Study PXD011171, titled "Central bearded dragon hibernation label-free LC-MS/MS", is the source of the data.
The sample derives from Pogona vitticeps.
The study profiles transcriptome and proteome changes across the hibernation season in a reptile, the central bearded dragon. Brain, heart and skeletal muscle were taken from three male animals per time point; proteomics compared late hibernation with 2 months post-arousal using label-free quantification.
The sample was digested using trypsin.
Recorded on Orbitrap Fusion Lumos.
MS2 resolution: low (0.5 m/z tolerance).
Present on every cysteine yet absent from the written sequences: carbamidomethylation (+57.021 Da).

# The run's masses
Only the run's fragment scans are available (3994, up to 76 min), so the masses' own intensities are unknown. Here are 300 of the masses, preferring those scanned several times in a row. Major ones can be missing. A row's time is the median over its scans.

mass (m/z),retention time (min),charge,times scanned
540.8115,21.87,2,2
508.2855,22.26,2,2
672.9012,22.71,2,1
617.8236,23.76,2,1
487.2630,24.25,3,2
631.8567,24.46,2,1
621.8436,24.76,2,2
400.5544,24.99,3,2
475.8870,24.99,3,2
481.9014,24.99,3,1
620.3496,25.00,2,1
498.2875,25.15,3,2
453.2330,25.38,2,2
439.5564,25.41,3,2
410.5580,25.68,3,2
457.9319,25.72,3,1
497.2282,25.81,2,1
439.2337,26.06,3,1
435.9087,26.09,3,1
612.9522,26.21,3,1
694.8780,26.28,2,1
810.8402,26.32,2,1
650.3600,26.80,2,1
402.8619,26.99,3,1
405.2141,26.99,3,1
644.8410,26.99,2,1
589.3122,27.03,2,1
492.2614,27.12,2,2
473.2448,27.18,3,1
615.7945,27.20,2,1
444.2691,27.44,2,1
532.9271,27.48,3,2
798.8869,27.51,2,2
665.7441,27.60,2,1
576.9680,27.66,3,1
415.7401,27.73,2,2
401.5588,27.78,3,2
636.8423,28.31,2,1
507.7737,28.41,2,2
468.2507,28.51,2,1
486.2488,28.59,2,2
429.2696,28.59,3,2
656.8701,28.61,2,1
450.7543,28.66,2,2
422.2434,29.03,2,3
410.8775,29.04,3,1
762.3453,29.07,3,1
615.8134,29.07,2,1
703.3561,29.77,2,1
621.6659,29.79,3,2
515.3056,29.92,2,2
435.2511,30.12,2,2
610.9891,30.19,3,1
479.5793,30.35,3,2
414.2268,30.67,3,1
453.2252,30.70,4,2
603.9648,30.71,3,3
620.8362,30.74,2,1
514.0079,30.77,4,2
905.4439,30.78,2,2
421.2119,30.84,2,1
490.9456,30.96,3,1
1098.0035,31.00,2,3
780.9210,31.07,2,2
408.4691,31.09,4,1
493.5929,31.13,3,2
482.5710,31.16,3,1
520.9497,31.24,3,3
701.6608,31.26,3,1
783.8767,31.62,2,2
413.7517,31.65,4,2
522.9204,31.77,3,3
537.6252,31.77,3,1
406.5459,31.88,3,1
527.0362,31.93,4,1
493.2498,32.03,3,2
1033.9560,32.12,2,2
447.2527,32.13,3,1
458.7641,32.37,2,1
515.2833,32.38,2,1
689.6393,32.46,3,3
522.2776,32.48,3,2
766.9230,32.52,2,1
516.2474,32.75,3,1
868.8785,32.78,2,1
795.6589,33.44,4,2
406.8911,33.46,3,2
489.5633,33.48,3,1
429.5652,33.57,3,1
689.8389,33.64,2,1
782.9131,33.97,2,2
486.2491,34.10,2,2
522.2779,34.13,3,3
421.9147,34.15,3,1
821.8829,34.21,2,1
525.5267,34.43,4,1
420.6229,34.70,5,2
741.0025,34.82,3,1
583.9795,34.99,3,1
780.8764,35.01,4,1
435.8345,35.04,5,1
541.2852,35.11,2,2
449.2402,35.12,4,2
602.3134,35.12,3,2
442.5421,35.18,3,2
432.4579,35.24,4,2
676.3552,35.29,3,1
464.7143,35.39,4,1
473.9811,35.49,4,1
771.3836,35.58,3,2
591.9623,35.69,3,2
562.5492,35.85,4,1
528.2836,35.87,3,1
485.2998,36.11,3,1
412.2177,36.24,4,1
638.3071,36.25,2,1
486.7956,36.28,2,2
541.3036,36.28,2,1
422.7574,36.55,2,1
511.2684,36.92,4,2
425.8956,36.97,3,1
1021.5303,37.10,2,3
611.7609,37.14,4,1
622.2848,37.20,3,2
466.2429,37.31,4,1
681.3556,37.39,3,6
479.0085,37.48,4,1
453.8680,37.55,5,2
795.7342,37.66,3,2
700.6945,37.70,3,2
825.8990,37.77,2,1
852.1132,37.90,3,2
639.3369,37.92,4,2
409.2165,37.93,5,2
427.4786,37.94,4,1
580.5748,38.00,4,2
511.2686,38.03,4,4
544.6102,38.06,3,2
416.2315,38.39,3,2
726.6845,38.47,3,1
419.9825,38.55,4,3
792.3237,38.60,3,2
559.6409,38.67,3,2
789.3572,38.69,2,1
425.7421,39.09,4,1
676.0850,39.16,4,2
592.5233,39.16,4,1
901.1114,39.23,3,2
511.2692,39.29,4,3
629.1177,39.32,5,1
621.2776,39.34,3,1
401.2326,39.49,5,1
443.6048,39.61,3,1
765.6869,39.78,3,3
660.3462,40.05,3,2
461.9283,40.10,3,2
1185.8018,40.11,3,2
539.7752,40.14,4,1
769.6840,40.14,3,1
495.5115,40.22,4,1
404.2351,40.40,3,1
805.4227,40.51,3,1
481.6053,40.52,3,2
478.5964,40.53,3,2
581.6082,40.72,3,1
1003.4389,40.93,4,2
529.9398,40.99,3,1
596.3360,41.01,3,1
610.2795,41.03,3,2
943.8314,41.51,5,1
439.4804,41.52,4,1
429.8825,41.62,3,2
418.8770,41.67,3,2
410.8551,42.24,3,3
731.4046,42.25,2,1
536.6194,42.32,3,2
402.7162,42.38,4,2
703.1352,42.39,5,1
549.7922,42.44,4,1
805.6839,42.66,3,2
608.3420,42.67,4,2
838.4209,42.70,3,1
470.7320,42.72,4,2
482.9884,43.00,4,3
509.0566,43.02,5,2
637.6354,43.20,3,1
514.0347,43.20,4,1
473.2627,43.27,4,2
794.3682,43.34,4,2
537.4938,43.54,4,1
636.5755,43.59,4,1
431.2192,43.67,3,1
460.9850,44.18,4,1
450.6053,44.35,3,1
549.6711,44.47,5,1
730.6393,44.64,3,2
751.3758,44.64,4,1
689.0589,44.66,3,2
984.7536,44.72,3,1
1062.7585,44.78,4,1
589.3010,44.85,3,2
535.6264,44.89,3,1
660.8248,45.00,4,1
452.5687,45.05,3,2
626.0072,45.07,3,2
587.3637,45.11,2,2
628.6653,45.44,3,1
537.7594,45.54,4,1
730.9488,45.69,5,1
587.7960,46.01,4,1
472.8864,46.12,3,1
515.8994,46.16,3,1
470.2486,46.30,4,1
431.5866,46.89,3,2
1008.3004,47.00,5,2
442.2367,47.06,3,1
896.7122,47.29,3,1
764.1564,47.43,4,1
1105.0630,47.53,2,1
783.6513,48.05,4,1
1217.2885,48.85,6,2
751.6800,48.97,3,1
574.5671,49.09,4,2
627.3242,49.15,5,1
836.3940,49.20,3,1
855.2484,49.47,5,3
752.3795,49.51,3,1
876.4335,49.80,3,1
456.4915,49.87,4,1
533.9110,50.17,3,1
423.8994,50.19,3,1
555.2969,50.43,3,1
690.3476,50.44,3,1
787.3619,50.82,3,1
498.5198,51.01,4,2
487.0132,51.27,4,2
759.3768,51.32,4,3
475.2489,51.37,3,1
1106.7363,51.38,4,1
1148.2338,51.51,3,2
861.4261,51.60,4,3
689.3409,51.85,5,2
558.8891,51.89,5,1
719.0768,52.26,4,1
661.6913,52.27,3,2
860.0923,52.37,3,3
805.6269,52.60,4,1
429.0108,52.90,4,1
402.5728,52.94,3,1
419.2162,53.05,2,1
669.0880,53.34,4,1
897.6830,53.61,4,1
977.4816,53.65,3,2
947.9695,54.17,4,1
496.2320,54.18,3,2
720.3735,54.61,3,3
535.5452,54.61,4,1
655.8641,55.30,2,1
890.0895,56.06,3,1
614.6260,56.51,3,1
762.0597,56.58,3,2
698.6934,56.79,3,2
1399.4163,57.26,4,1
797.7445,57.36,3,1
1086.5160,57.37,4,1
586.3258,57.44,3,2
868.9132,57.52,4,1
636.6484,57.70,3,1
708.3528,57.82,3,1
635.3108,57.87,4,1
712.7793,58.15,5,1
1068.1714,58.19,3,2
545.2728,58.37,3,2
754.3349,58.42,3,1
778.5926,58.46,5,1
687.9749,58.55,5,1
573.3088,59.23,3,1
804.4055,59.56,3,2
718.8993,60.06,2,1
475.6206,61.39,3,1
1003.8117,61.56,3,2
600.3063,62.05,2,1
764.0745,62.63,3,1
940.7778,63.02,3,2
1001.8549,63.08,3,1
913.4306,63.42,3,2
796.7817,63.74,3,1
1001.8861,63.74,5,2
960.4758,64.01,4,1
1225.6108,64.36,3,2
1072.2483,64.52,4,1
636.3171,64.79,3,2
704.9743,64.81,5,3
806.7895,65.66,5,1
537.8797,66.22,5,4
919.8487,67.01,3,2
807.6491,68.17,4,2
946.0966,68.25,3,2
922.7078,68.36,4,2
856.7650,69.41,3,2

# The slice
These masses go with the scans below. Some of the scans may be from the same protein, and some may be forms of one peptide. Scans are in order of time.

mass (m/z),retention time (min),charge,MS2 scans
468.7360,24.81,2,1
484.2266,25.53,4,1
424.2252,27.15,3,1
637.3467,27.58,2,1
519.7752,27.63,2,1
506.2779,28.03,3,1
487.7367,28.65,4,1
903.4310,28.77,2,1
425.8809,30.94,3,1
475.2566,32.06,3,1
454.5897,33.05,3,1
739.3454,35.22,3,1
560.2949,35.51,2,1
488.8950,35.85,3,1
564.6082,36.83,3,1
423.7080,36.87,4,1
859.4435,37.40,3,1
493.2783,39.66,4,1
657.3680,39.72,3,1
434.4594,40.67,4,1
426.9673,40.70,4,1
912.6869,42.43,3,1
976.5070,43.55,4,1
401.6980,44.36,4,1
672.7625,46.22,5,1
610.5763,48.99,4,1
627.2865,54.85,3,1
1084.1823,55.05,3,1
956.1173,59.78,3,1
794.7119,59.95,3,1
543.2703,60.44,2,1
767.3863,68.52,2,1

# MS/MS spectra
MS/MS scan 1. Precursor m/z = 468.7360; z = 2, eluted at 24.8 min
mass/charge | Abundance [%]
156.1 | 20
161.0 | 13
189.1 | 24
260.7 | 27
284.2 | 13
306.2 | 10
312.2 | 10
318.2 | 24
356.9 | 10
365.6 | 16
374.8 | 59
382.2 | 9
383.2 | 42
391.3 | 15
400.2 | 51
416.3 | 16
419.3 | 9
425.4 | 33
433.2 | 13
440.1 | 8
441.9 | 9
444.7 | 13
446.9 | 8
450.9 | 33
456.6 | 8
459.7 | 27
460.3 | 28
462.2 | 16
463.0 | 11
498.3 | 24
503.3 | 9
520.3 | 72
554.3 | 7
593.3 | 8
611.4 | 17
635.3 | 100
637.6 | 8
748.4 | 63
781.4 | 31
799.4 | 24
Identified fragments:
312.2 → y2 +HR
635.3 → y5 +ADH
318.2 → y5++
748.4 → y6 +L
374.8 → y6++
425.4 → y7++ +T
189.1 → b2 +ST
284.2 → b3-H2O
161.0 → a2
459.7 → parent-H2O++
Call: STLADHHR
Match confidence: 95%

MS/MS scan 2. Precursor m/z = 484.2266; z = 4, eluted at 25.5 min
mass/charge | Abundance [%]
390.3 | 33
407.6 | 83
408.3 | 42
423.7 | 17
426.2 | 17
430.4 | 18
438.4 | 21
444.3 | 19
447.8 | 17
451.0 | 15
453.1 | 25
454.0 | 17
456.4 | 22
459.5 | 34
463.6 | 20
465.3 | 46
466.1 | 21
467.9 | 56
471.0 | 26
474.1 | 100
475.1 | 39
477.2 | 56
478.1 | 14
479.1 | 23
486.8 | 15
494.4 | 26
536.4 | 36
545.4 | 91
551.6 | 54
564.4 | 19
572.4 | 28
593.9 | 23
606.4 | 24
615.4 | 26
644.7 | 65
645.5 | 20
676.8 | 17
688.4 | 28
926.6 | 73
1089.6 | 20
Identified fragments:
390.3 → y4
477.2 → y5 +S
564.4 → y6 +S
1089.6 → b11
545.4 → b11++
593.9 → b12++ +P
536.4 → b11-H2O++
676.8 → b14-H2O++
478.1 → y5 iso1
Call: AGQHQSAGHSQPPSSSGSAR
Match confidence: 90%

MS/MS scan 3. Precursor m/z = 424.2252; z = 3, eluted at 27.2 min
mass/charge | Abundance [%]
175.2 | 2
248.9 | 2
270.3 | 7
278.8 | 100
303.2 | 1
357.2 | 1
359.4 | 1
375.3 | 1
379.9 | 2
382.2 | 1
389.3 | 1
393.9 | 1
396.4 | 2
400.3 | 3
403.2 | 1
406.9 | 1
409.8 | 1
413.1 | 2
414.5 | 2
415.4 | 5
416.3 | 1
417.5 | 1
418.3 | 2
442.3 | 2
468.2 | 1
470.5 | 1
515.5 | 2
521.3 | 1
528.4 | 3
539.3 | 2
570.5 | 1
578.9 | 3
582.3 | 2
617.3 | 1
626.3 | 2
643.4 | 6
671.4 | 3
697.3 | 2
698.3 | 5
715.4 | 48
Identified fragments:
278.8 → y4++
671.4 → y5 +D
715.4 → b7
698.3 → b7-NH3
418.3 → parent-H2O+++
Call: RTGTPSDPRQR
Match confidence: 99%

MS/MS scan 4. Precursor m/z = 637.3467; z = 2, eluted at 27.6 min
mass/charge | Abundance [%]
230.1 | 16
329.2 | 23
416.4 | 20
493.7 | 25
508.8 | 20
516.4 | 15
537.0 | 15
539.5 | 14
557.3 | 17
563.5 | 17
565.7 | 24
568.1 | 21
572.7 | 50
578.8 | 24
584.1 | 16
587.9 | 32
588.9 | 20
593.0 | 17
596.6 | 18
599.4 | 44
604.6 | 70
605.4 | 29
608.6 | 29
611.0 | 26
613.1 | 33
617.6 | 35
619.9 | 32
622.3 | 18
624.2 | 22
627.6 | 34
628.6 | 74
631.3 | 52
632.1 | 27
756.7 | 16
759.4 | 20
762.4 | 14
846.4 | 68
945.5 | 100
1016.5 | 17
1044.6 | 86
Identified fragments:
631.3 → y6
759.4 → y7 +Q
846.4 → y8 +S
945.5 → y9 +V
1044.6 → y10 +V
230.1 → b2 +TK
329.2 → b3 +V
628.6 → parent-H2O++
632.1 → y6 iso1
Call: TKVVSQSQPGSR
Match confidence: 99%

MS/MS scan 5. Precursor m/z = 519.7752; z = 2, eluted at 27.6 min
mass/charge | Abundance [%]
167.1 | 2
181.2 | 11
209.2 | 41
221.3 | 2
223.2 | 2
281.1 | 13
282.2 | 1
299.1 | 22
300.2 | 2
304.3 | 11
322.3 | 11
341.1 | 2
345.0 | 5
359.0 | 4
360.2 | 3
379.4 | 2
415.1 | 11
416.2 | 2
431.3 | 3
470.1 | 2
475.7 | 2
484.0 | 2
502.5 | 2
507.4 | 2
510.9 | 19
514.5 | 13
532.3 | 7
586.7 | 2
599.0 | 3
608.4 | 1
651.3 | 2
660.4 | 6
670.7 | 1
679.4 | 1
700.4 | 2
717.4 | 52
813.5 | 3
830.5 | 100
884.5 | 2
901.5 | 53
Identified fragments:
360.2 → y4
431.3 → y5 +A
532.3 → y6 +T
660.4 → y7 +Q
717.4 → y8 +G
830.5 → y9 +I
901.5 → y10 +A
209.2 → b2 +HA
322.3 → b3 +I
507.4 → b5 +GQ
608.4 → b6 +T
679.4 → b7 +A
813.5 → y9-NH3
304.3 → b3-H2O
181.2 → a2
510.9 → parent-H2O++
Call: HAIGQTAGAGR
Match confidence: 99%

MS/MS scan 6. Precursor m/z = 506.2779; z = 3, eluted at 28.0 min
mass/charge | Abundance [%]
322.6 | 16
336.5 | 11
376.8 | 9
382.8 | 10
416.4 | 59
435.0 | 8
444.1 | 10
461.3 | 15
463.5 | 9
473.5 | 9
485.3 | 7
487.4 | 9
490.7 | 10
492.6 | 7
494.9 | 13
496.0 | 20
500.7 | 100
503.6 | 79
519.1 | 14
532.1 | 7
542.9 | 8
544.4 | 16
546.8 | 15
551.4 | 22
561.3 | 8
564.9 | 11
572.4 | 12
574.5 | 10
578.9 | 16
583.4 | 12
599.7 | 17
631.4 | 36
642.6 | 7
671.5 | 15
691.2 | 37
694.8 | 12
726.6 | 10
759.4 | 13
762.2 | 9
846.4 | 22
Compared with scan 4, this peptide measures about 243.13 Da heavier. Shared peaks include scan 4's y6, y7 and y8. Moved by the same mass: that scan's b3 to 572.4 (b5 here).
Identified fragments:
416.4 → y4
631.4 → y6 +SQ
759.4 → y7 +Q
846.4 → y8 +S
473.5 → y9++ +V
572.4 → b5
671.5 → b6 +V
336.5 → b6++
444.1 → b8++ +SQ
487.4 → b9++ +S
551.4 → b10++ +Q
435.0 → b8-H2O++
544.4 → y5 or a5
Call: SRTKVVSQSQPGSR
Match confidence: 99%

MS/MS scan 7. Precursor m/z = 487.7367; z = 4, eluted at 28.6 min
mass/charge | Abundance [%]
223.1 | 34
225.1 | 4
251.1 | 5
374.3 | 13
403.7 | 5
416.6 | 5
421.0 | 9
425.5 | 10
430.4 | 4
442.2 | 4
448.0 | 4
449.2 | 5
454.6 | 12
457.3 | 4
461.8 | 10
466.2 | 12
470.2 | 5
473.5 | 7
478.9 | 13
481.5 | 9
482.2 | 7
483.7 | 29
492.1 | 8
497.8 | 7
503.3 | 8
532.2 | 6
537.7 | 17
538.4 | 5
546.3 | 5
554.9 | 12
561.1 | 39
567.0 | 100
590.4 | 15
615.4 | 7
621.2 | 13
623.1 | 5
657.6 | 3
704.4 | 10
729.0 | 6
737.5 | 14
Identified fragments:
374.3 → y3 +AQR
503.3 → y4 +E
590.4 → y5 +S
704.4 → y6 +N
481.5 → y8++ +EK
737.5 → y12++
567.0 → y14+++ +SH
621.2 → y15+++ +Y
251.1 → b2 +SY
623.1 → b10++
457.3 → b4-H2O
223.1 → a2
483.7 → parent-H2O++++
Call: SYSHQRVEEKNSEAQR
Match confidence: 99%

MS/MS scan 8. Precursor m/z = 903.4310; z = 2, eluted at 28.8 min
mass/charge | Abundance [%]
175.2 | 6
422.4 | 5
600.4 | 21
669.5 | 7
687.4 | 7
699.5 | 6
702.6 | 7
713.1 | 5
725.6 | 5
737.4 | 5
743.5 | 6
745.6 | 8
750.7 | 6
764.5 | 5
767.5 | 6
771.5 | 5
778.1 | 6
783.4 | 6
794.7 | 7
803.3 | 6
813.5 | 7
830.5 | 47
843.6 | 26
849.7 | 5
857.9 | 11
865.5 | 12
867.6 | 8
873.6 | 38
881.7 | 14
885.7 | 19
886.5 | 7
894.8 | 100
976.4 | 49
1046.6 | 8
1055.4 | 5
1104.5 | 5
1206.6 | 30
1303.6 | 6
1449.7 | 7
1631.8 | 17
Identified fragments:
175.2 → y1 +R
702.6 → y6
830.5 → y7 +K
1046.6 → y9 +TD
1206.6 → y10 +C
1449.7 → y12 +QD
725.6 → y12++
803.3 → y13++ +R
600.4 → b5
976.4 → b8 +CTD
1104.5 → b9 +K
1631.8 → b14
813.5 → y7-NH3
743.5 → b6-NH3
843.6 → b7-H2O
894.8 → parent-H2O++
Call: LSRQDCTDKAQAQER
Match confidence: 99%

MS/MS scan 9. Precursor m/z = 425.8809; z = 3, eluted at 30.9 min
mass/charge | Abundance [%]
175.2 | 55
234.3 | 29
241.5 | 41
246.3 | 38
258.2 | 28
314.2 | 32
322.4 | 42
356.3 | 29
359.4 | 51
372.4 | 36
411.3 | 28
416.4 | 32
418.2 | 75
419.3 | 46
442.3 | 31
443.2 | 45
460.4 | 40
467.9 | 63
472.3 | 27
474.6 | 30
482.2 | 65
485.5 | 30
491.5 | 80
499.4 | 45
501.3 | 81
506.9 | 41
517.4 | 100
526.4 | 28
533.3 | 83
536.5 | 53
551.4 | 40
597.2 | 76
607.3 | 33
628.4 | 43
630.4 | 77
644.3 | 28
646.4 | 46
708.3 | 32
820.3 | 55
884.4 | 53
Identified fragments:
175.2 → y1 +R
246.3 → y2 +A
359.4 → y3 +L
460.4 → y4 +T
517.4 → y5 +G
646.4 → y6 +E
372.4 → b3 +SRQ
501.3 → b4 +E
630.4 → b5 +E
551.4 → b10++
Call: SRQEEEGTLAR
Match confidence: 99%

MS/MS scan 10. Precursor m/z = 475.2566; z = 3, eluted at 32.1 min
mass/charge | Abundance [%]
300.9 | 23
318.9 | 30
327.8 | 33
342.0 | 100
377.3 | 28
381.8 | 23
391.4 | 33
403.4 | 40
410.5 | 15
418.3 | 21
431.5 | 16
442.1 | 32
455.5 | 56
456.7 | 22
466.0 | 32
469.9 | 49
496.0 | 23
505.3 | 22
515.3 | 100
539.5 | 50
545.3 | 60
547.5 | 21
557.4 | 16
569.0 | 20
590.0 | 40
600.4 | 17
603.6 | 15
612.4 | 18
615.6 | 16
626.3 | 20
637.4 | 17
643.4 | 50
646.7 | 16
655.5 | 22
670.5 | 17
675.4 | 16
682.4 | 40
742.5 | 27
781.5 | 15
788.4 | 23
Identified fragments:
418.3 → y4
515.3 → y5 +P
643.4 → y6 +Q
742.5 → y7 +V
545.3 → b5
682.4 → b6 +H
342.0 → b6++
781.5 → b7 +V
391.4 → b7++
455.5 → b8++ +Q
539.5 → b10++ +PA
590.0 → b11++ +T
Call: RAYPGHVQPATAR
Match confidence: 99%

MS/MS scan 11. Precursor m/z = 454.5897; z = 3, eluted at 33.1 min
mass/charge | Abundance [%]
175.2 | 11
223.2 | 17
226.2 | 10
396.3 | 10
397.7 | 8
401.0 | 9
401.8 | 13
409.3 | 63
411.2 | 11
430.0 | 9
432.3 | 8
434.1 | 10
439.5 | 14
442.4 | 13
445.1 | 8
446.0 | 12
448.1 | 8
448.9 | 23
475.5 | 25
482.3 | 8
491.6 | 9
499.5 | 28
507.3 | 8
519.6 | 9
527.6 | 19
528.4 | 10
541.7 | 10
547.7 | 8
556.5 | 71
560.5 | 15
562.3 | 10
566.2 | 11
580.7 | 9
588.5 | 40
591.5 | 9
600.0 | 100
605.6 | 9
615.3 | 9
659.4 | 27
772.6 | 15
Identified fragments:
175.2 → y1 +R
432.3 → y3 +KE
560.5 → y4 +K
659.4 → y5 +V
772.6 → y6 +I
499.5 → y8++ +PQ
556.5 → y10++ +GG
600.0 → y11++ +S
401.8 → b8++
223.2 → a2
448.9 → parent-H2O+++
Call: YSGGPQIVKKER
Match confidence: 99%

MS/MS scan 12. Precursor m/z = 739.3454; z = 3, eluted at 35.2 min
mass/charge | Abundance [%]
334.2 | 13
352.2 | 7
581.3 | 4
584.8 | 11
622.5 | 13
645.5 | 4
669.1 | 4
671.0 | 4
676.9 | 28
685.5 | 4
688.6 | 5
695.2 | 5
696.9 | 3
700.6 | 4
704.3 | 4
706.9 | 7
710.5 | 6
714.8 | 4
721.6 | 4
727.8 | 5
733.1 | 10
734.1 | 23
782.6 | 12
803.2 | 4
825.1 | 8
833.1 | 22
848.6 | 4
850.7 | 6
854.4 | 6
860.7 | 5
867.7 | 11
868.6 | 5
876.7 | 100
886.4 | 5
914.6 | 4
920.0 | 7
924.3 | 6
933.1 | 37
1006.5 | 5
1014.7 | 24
Identified fragments:
581.3 → y10++
645.5 → y11++ +K
782.6 → y13++ +CN
833.1 → y14++ +T
876.7 → y15++ +S
584.8 → y15+++
933.1 → y16++ +I
622.5 → y16+++
1014.7 → y17++ +Y
676.9 → y17+++
352.2 → b3 +STY
867.7 → y15-H2O++
334.2 → b3-H2O
733.1 → b14-H2O++
Call: STYISTCNKGVSSPERCNR
Match confidence: 90%

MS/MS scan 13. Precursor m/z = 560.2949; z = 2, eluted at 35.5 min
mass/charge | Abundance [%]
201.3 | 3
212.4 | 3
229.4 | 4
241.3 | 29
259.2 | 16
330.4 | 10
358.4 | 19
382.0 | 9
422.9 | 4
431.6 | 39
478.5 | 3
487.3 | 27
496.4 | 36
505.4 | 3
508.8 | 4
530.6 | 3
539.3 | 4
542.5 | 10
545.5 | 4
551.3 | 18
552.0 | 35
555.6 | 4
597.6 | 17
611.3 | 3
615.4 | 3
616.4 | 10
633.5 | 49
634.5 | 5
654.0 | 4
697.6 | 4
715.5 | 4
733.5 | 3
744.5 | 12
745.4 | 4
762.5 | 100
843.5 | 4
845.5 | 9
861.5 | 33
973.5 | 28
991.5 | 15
Identified fragments:
633.5 → y5
762.5 → y6 +E
382.0 → y6++
861.5 → y7 +V
431.6 → y7++
259.2 → b2 +[Acetyl]-SE
358.4 → b3 +V
487.3 → b4 +E
845.5 → b7 +AMR
973.5 → b8 +K
545.5 → y4-NH3
615.4 → y5-H2O
616.4 → y5-NH3
744.5 → y6-H2O
843.5 → y7-H2O
241.3 → b2-H2O
330.4 → a3
551.3 → parent-H2O++
634.5 → y5 iso1
Call: [Acetyl]-SEVEAMRKK
Match confidence: 99%

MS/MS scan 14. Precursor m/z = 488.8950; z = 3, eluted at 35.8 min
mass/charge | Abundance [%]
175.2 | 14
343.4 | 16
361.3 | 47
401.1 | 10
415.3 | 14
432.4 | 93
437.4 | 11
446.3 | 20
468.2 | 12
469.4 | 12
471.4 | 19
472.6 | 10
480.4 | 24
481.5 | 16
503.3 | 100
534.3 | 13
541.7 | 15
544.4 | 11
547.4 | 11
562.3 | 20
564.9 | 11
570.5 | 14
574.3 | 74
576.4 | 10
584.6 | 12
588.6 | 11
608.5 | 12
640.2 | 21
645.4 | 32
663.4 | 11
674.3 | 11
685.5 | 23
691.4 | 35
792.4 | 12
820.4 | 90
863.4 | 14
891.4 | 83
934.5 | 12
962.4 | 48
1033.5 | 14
Identified fragments:
175.2 → y1 +R
361.3 → y3 +GE
432.4 → y4 +A
503.3 → y5 +A
574.3 → y6 +A
645.4 → y7 +A
562.3 → b4
691.4 → b5 +E
820.4 → b6 +E
891.4 → b7 +A
446.3 → b7++
962.4 → b8 +A
1033.5 → b9 +A
674.3 → b5-NH3
437.4 → b7-H2O++
534.3 → a4
415.3 → b3-H2O or y4-NH3
Call: FREEEEAAAAGER
Match confidence: 99%

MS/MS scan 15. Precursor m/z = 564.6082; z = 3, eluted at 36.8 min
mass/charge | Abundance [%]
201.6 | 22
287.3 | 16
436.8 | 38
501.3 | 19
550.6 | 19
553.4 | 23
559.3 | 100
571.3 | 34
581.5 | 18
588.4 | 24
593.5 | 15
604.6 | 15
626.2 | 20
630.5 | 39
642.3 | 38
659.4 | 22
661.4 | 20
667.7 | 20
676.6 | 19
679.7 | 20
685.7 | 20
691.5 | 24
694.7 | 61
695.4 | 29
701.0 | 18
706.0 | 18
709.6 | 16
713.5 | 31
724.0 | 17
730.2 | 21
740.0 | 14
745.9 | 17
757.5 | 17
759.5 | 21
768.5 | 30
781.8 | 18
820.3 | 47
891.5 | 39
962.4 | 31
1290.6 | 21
Compared with scan 14, the neutral mass is about 227.14 Da heavier. The peaks in common include that scan's b5, b6, b7 and b8. Moved by the same mass: scan 14's y3 to 588.4 (y5 here), y4 to 659.4 (y6 here).
Identified fragments:
201.6 → y3++ +RAR
588.4 → y5 +GE
659.4 → y6 +A
436.8 → y9++ +AAA
501.3 → y10++ +E
630.5 → y12++ +EE
694.7 → y13++ +E
691.5 → b5
820.3 → b6 +E
891.5 → b7 +A
962.4 → b8 +A
581.5 → b11++ +AAG
1290.6 → b12 +E
724.0 → b13++ +R
759.5 → b14++ +A
571.3 → y5-NH3
642.3 → y6-NH3
287.3 → b2-NH3
Call: FREEEEAAAAGERAR
Match confidence: 99%

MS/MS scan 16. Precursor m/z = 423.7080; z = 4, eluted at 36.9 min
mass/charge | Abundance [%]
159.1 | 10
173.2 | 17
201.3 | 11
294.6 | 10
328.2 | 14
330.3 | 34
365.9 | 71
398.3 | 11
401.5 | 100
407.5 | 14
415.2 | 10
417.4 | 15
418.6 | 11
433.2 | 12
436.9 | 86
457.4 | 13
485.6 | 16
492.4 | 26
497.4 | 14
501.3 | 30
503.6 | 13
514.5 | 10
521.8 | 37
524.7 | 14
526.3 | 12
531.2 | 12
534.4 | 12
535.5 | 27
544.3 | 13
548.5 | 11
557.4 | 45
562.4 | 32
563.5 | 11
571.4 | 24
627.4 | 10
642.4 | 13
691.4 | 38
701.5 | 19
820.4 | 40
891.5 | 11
The same neutral mass as scan 15, at another charge and at about the same time. Recurring here: that scan's b5, b6, b7, y9++ and y10++.
Identified fragments:
531.2 → y4
330.3 → y6++ +AG
365.9 → y7++ +A
401.5 → y8++ +A
436.9 → y9++ +A
501.3 → y10++ +E
433.2 → b3 +FRE
562.4 → b4 +E
691.4 → b5 +E
820.4 → b6 +E
891.5 → b7 +A
571.4 → y5-NH3
642.4 → y6-NH3
492.4 → y10-H2O++
563.5 → b4 iso1
Call: FREEEEAAAAGERAR
Match confidence: 99%

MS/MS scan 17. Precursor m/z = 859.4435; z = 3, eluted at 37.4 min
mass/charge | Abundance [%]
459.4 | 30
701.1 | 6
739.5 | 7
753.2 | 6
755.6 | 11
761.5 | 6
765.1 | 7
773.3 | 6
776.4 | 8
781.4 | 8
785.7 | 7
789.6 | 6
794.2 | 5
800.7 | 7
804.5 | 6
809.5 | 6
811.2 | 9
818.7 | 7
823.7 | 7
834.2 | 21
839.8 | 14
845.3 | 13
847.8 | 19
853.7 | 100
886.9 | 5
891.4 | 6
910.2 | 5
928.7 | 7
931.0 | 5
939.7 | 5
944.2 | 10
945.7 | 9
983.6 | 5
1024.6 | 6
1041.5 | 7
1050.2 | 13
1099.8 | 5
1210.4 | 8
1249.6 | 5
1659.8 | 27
Identified fragments: -
Call: unidentified

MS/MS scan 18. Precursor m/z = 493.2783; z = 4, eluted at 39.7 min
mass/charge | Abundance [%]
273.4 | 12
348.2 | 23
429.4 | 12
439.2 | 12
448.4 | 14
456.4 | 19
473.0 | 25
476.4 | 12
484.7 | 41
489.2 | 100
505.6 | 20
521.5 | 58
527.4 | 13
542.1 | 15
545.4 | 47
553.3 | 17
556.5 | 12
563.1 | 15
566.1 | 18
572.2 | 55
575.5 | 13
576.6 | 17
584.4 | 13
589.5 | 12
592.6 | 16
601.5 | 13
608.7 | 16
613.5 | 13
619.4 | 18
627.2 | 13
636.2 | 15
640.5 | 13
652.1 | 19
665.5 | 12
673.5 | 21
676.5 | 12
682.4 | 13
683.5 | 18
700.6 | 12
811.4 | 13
Identified fragments:
448.4 → y4
545.4 → y5 +P
273.4 → y5++
673.5 → y6 +K
473.0 → y9++ +SAL
521.5 → y10++ +P
700.6 → y13++ +KET
527.4 → y5-H2O
439.2 → b4-H2O
553.3 → b5-H2O
682.4 → b6-NH3
811.4 → b7-NH3
429.4 → y8++ or a4
572.2 → y11++ or y16+++
489.2 → parent-H2O++++
Call: QQSINKETPSALKPSITK
Match confidence: 99%

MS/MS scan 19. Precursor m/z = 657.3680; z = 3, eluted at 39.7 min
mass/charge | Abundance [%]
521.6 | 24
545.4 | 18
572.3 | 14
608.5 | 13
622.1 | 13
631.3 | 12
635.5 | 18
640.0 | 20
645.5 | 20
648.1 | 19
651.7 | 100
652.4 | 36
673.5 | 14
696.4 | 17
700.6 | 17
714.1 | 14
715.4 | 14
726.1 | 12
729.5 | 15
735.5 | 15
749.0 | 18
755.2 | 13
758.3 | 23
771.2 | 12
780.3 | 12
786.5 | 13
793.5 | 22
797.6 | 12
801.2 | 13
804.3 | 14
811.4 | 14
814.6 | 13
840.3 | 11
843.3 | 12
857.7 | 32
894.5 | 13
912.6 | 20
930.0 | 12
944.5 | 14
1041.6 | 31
Same neutral mass as scan 18, in a different charge state and at about the same time. The peaks in common include that scan's y5, y6, y10++ and y13++.
Identified fragments:
545.4 → y5
673.5 → y6 +K
786.5 → y7 +L
944.5 → y9 +SA
1041.6 → y10 +P
521.6 → y10++
700.6 → y13++ +KET
811.4 → b7-NH3
572.3 → y11++ or y16+++
857.7 → y8 or y16++
651.7 → parent-H2O+++
Call: QQSINKETPSALKPSITK
Match confidence: 99%

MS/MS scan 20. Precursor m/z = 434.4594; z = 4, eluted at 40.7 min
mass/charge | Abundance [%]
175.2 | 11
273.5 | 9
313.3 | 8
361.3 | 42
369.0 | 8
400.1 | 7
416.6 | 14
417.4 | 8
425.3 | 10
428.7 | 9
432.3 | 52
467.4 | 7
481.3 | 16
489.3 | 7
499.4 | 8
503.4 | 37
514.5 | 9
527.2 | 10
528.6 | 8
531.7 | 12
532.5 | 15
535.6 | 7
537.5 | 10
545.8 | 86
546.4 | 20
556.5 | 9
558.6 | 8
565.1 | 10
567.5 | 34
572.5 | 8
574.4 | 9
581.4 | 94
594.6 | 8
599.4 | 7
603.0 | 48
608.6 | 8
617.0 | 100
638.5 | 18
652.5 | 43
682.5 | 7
Compared with scan 14, this peptide measures about 270.15 Da heavier. Recurring here: scan 14's y1, y3, y4 and y5.
Identified fragments:
175.2 → y1 +R
361.3 → y3 +GE
432.3 → y4 +A
503.4 → y5 +A
489.3 → y13+++
481.3 → b7++
545.8 → b8++ +E
617.0 → b10++ +AA
652.5 → b11++ +A
572.5 → b9-H2O++ or y11-H2O++
574.4 → y6 or b4
581.4 → y11++ or b9++
Call: NRFREEEEAAAAGER
Match confidence: 99%

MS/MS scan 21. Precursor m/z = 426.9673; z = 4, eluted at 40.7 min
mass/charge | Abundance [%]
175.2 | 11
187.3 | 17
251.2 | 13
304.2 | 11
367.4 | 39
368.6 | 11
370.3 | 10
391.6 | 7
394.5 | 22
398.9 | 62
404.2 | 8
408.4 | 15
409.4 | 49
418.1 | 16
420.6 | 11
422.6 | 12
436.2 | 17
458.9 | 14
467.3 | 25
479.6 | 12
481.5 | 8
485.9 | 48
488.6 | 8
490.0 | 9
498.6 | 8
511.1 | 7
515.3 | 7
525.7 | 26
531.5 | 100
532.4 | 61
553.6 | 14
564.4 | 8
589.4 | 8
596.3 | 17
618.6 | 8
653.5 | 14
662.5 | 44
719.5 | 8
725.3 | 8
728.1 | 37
Identified fragments:
175.2 → y1 +R
304.2 → y2 +E
467.3 → y3 +Y
596.3 → y4 +E
725.3 → y5 +E
662.5 → y10++
728.1 → y11++ +M
485.9 → y11+++
531.5 → y12+++ +H
251.2 → b2 +LH
370.3 → b6++
511.1 → b12+++
422.6 → parent-H2O++++
Call: LHMSNRKLEEYER
Match confidence: 99%

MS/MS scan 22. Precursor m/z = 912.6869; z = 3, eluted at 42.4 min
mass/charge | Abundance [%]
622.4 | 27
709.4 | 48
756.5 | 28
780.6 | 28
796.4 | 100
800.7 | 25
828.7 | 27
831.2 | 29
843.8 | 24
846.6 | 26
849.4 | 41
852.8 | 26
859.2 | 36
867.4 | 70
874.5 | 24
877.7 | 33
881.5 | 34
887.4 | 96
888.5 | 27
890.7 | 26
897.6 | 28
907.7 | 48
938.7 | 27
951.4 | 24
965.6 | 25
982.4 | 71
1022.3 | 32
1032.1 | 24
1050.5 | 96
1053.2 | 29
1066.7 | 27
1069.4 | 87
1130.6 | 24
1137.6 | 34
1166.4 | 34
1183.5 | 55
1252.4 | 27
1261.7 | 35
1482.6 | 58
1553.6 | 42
Identified fragments:
622.4 → y5
709.4 → y6 +S
796.4 → y7 +S
867.4 → y8 +A
982.4 → y9 +D
1069.4 → y10 +S
1183.5 → y11 +N
800.7 → y15++
843.8 → y16++ +S
756.5 → b6
887.4 → b7 +M
1050.5 → b8 +Y
1137.6 → b9 +S
1252.4 → b10 +D
1482.6 → b12 +DD
1553.6 → b13 +A
877.7 → b15++ +NS
849.4 → y8-H2O
1166.4 → y11-NH3
888.5 → b7 iso1
Call: RYESYGMYSDDDANSDASSACSER
Match confidence: 99%

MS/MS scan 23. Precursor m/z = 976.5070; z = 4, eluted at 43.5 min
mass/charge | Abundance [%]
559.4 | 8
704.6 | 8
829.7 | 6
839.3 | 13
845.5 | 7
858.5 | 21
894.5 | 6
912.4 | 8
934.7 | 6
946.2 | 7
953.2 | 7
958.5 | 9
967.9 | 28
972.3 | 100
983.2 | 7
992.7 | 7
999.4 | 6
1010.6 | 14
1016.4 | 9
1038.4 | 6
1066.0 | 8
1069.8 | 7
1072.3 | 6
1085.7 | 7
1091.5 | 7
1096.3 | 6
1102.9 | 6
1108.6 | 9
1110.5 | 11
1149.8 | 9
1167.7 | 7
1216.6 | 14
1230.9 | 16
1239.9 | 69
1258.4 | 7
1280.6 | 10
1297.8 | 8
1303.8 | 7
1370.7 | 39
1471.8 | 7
Identified fragments:
559.4 → y5
858.5 → y8 +PAM
1370.7 → y13
1471.8 → y14 +T
1239.9 → y23++
1303.8 → y24++ +K
1149.8 → y32+++
1297.8 → b12
1230.9 → y23-H2O++
1167.7 → b11-NH3
967.9 → b18-H2O++ or y18-H2O++
1216.6 → b22++ or y34+++
972.3 → parent-H2O++++
Call: QQSINKETPSALKPSITKQQSHTPSTLNPAMPASER
Match confidence: 90%

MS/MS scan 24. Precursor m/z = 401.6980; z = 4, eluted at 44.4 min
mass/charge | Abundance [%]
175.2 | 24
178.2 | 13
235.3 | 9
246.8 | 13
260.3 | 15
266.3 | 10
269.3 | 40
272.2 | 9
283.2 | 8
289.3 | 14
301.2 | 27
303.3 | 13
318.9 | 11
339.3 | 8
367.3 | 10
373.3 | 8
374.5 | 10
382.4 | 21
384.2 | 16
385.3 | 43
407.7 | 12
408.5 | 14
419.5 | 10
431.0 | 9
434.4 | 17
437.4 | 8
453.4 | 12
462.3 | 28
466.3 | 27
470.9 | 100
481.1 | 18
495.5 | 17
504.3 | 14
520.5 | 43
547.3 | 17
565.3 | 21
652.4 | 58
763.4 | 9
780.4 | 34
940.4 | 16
Identified fragments:
175.2 → y1 +R
303.3 → y2 +K
466.3 → y3 +Y
652.4 → y4 +W
780.4 → y5 +Q
940.4 → y6 +C
470.9 → y6++
520.5 → y7++ +V
301.2 → b3 +GKD
565.3 → b5 +TY
763.4 → y5-NH3
384.2 → b4-H2O
385.3 → b4-NH3
547.3 → b5-H2O
283.2 → b3-H2O or b5++
Call: GKDTYVCQWYKR
Match confidence: 99%

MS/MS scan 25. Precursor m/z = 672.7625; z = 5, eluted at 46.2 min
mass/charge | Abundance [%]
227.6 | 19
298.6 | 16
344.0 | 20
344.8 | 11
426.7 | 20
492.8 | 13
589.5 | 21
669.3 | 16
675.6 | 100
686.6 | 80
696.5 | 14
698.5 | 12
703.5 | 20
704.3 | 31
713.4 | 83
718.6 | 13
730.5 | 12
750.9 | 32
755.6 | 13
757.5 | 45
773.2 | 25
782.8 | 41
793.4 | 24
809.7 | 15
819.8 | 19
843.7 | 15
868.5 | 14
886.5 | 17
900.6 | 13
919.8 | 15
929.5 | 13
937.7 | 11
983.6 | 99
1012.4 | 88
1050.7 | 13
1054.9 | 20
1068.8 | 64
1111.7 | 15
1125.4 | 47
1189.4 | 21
Identified fragments:
589.5 → y5
686.6 → y6 +P
344.0 → y6++
757.5 → y7 +A
886.5 → y8 +E
983.6 → y9 +P
1111.7 → y10 +Q
929.5 → b9
1012.4 → b20++
1068.8 → b21++ +L
1125.4 → b22++ +L
1189.4 → b23++ +Q
793.4 → b23+++
868.5 → y8-H2O
Call: GKSQQLTVSAAQKPRPSSGNLLQPEAPYGPPR
Match confidence: 90%

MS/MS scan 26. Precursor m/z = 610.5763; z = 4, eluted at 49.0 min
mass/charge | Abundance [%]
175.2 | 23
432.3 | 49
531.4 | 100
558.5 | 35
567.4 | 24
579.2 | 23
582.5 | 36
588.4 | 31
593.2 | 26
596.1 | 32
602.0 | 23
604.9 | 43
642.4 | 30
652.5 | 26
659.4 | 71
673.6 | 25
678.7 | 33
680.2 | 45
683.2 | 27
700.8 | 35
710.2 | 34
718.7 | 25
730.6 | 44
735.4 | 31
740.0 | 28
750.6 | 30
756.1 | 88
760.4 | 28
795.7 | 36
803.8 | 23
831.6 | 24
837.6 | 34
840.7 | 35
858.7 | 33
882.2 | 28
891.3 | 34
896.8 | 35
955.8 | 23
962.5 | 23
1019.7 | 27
Identified fragments:
432.3 → y3 +EQR
531.4 → y4 +V
659.4 → y5 +Q
760.4 → y6 +T
962.5 → y8 +DS
683.2 → b13++
840.7 → b16++ +IDS
891.3 → b17++ +T
735.4 → b7-H2O
831.6 → b16-H2O++
882.2 → b17-H2O++
175.2 → y1 or b2
756.1 → y20+++ or b21+++
Call: SSPTDKHTLVKGIIDSTQVEQR
Match confidence: 90%

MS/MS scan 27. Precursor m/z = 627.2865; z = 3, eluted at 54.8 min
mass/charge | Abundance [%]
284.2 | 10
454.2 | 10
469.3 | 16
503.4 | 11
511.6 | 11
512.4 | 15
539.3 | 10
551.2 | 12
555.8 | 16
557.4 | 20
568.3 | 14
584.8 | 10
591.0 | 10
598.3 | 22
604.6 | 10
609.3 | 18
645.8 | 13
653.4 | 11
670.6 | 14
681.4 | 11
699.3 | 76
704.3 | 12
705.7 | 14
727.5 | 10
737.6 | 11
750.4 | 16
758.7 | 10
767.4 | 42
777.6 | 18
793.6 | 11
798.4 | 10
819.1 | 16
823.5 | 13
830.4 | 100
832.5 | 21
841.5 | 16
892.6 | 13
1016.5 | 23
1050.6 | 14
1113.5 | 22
Identified fragments:
469.3 → y3 +YMR
598.3 → y4 +E
699.3 → y5 +T
830.4 → y6 +M
1016.5 → y7 +W
1113.5 → y8 +P
557.4 → y8++
653.4 → b7
767.4 → b8 +N
1050.6 → b10 +PW
750.4 → b8-NH3
Call: AKPSGPDNPWMTEYMR
Match confidence: 90%

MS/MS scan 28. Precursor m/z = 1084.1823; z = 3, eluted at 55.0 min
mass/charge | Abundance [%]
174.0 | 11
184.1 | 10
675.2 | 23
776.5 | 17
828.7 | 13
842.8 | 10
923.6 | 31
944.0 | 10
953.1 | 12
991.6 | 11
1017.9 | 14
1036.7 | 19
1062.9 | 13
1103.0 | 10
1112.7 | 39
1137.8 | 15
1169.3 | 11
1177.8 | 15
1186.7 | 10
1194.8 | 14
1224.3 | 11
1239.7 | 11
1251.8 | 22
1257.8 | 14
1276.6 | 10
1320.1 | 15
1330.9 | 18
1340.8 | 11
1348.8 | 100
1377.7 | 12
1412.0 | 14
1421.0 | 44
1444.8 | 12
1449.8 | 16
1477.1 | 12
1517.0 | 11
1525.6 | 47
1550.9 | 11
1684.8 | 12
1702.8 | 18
Identified fragments:
776.5 → y8
923.6 → y9 +F
1036.7 → y10 +L
1137.8 → y11 +T
1194.8 → y12 +G
1251.8 → y13 +G
1348.8 → y14 +P
675.2 → y14++
1449.8 → y15 +T
1550.9 → y16 +T
1320.1 → y25++
1421.0 → y27++ +SD
1477.1 → y28++ +I
1525.6 → y29++ +P
1017.9 → y29+++
1177.8 → y12-NH3
1412.0 → y27-H2O++
1517.0 → y29-H2O++
991.6 → b18-H2O++
Call: TVPISDSSQLPHDYCTTPGGTLFSTTPGGTR
Match confidence: 90%

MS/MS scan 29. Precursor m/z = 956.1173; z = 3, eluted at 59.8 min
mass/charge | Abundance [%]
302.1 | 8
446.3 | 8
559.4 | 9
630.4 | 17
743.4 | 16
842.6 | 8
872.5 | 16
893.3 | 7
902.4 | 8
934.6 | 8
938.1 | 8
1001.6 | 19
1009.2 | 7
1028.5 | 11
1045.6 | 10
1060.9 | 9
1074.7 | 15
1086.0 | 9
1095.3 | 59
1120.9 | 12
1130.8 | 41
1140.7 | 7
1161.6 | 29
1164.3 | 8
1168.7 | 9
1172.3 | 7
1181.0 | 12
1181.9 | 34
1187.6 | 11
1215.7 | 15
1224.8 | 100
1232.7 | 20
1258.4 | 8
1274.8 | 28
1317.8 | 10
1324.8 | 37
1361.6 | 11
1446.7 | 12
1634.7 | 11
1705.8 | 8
Identified fragments:
446.3 → y4
559.4 → y5 +L
630.4 → y6 +A
743.4 → y7 +L
872.5 → y8 +E
1001.6 → y9 +E
1161.6 → y10 +C
1232.7 → y11 +A
1361.6 → y12 +E
1095.3 → y19++
1130.8 → y20++ +A
1181.0 → y21++ +T
1224.8 → y22++ +S
1324.8 → y24++ +TV
1634.7 → b15
1705.8 → b16 +A
1086.0 → y19-H2O++
1172.3 → y21-H2O++
302.1 → b3-H2O
1215.7 → y22-H2O++ or y11-NH3
Call: SMTVSTAPRQGEEMEACEELALALSR
Match confidence: 99%

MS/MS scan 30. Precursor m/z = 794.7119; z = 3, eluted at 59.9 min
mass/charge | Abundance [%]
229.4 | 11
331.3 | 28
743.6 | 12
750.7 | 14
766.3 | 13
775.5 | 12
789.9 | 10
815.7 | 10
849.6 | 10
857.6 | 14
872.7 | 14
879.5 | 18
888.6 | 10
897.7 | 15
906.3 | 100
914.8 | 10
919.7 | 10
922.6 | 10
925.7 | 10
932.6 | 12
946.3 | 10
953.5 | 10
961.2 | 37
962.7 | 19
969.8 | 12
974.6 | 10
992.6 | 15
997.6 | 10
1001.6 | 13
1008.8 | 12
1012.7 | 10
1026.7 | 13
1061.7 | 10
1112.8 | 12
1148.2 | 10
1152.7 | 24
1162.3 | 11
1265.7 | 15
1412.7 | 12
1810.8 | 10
Identified fragments:
879.5 → y7
992.6 → y8 +L
1152.7 → y9 +C
1265.7 → y10 +L
1412.7 → y11 +F
857.6 → y14++ +GED
1810.8 → y15 +P
906.3 → y15++
1026.7 → y17++ +IQ
331.3 → b3 +CGI
961.2 → y16-H2O++
953.5 → b9-NH3
743.6 → b13-H2O++
Call: CGIIQPGEDFLCLEGKEFNR
Match confidence: 99%

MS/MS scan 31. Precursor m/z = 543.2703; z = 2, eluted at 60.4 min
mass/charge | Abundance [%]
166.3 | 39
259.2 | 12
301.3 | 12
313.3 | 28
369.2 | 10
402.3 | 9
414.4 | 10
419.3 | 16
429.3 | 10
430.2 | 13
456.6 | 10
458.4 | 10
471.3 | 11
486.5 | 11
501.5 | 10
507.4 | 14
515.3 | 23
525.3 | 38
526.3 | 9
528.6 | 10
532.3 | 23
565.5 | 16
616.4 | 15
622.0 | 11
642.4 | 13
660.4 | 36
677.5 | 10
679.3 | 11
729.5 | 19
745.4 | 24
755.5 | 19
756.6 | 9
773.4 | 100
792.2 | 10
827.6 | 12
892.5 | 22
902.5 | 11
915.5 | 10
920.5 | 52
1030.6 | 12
Identified fragments:
166.3 → y1 +F
313.3 → y2 +F
402.3 → b3 +KLC
660.4 → b5 +EE
773.4 → b6 +L
920.5 → b7 +F
642.4 → b5-H2O
755.5 → b6-H2O
902.5 → b7-H2O
756.6 → b6-H2O iso1
Call: KLCEELFF
Match confidence: 98%

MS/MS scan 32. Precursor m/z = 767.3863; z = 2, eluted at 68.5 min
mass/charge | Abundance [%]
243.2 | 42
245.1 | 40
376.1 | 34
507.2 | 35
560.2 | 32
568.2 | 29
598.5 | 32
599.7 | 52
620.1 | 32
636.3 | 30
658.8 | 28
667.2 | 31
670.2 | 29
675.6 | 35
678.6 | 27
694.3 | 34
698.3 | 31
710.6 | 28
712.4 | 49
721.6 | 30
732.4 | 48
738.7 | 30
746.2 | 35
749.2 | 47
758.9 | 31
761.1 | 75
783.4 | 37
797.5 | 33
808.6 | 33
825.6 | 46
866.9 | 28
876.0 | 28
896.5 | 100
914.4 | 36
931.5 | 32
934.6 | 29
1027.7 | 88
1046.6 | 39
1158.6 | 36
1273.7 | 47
Identified fragments:
376.1 → y3 +DEL
507.2 → y4 +M
712.4 → b7
825.6 → b8 +L
896.5 → b9 +A
1027.7 → b10 +M
1158.6 → b11 +M
1273.7 → b12 +D
Call: INKGADLLAMMDEL
Match confidence: 99%

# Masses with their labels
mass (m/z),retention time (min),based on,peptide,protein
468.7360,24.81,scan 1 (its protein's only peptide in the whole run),STLADHHR,Zinc finger protein 420-like (A0ABM5FV15) (rests on one peptide)
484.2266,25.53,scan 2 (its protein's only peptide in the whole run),AGQHQSAGHSQPPSSSGSAR,NT5DC2 (rests on one peptide)
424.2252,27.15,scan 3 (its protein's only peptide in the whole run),RTGTPSDPRQR,CTNND1 (rests on one peptide)
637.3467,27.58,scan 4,TKVVSQSQPGSR,CLASP2
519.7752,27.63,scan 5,HAIGQTAGAGR,CLASP2
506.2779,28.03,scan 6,SRTKVVSQSQPGSR,CLASP2
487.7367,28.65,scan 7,SYSHQRVEEKNSEAQR,FAM171A2
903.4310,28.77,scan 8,LSRQDCTDKAQAQER,CFAP418
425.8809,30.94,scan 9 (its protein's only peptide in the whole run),SRQEEEGTLAR,APBA1 (rests on one peptide)
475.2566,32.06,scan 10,RAYPGHVQPATAR,HOOK3
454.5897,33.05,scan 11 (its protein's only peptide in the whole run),YSGGPQIVKKER,PPP2R5D (rests on one peptide)
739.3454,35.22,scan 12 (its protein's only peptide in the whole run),STYISTCNKGVSSPERCNR,GFRA2 (rests on one peptide)
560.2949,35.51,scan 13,[Acetyl]-SEVEAMRKK,COX6B1
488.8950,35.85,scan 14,FREEEEAAAAGER,CFAP418
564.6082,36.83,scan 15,FREEEEAAAAGERAR,CFAP418
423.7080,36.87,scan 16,FREEEEAAAAGERAR,CFAP418
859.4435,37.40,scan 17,unknown,-
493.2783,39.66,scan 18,QQSINKETPSALKPSITK,SYNGAP1
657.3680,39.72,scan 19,QQSINKETPSALKPSITK,SYNGAP1
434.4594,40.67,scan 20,NRFREEEEAAAAGER,CFAP418
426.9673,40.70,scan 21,LHMSNRKLEEYER,SYNGAP1
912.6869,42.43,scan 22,RYESYGMYSDDDANSDASSACSER,CLASP2
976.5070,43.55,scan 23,QQSINKETPSALKPSITKQQSHTPSTLNPAMPASER,SYNGAP1
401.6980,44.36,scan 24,GKDTYVCQWYKR,COX6B1
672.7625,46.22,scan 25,GKSQQLTVSAAQKPRPSSGNLLQPEAPYGPPR,SYNGAP1
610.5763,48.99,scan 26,SSPTDKHTLVKGIIDSTQVEQR,a variant or close relative of ATP2B3
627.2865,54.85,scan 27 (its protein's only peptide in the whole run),AKPSGPDNPWMTEYMR,CCSAP (rests on one peptide)
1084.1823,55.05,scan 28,TVPISDSSQLPHDYCTTPGGTLFSTTPGGTR,EIF4EBP2
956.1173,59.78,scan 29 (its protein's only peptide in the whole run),SMTVSTAPRQGEEMEACEELALALSR,MTSS1 (rests on one peptide)
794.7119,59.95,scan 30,CGIIQPGEDFLCLEGKEFNR,ATP2B3
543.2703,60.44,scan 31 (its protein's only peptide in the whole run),KLCEELFF,PMM2 (rests on one peptide)
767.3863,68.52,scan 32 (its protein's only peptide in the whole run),INKGADLLAMMDEL,OSCP1 (rests on one peptide)

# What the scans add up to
- Scans 4, 5, 6 and 22: 4 peptides of CLIP-associating protein 2 isoform X1 (CLASP2, A0ABM5GQP6). These scans cover residues 615-625, 678-691 and 852-875 of its 1549 residues.
- Scans 8, 14, 15, 16 and 20: 4 peptides of Cilia- and flagella-associated protein 418 (CFAP418, A0A6J0SXG2). These scans cover residues 19-33 and 36-52 of its 215 residues.
- Scans 13 and 24: 2 peptides of Cytochrome c oxidase subunit (COX6B1, A0A6J0V3Y5). These scans cover residues 2-10 and 50-61 of its 88 residues.
- Scans 18, 19, 21, 23 and 25: 4 peptides of Ras/Rap GTPase-activating protein SynGAP isoform X7 (SYNGAP1, A0ABM5FCW4). These scans cover residues 997-1028, 1031-1066 and 1122-1134 of its 1258 residues.
- Scans 26 and 30: 2 peptides of Calcium-transporting ATPase (ATP2B3, A0ABM5FQ45) or of its close relatives.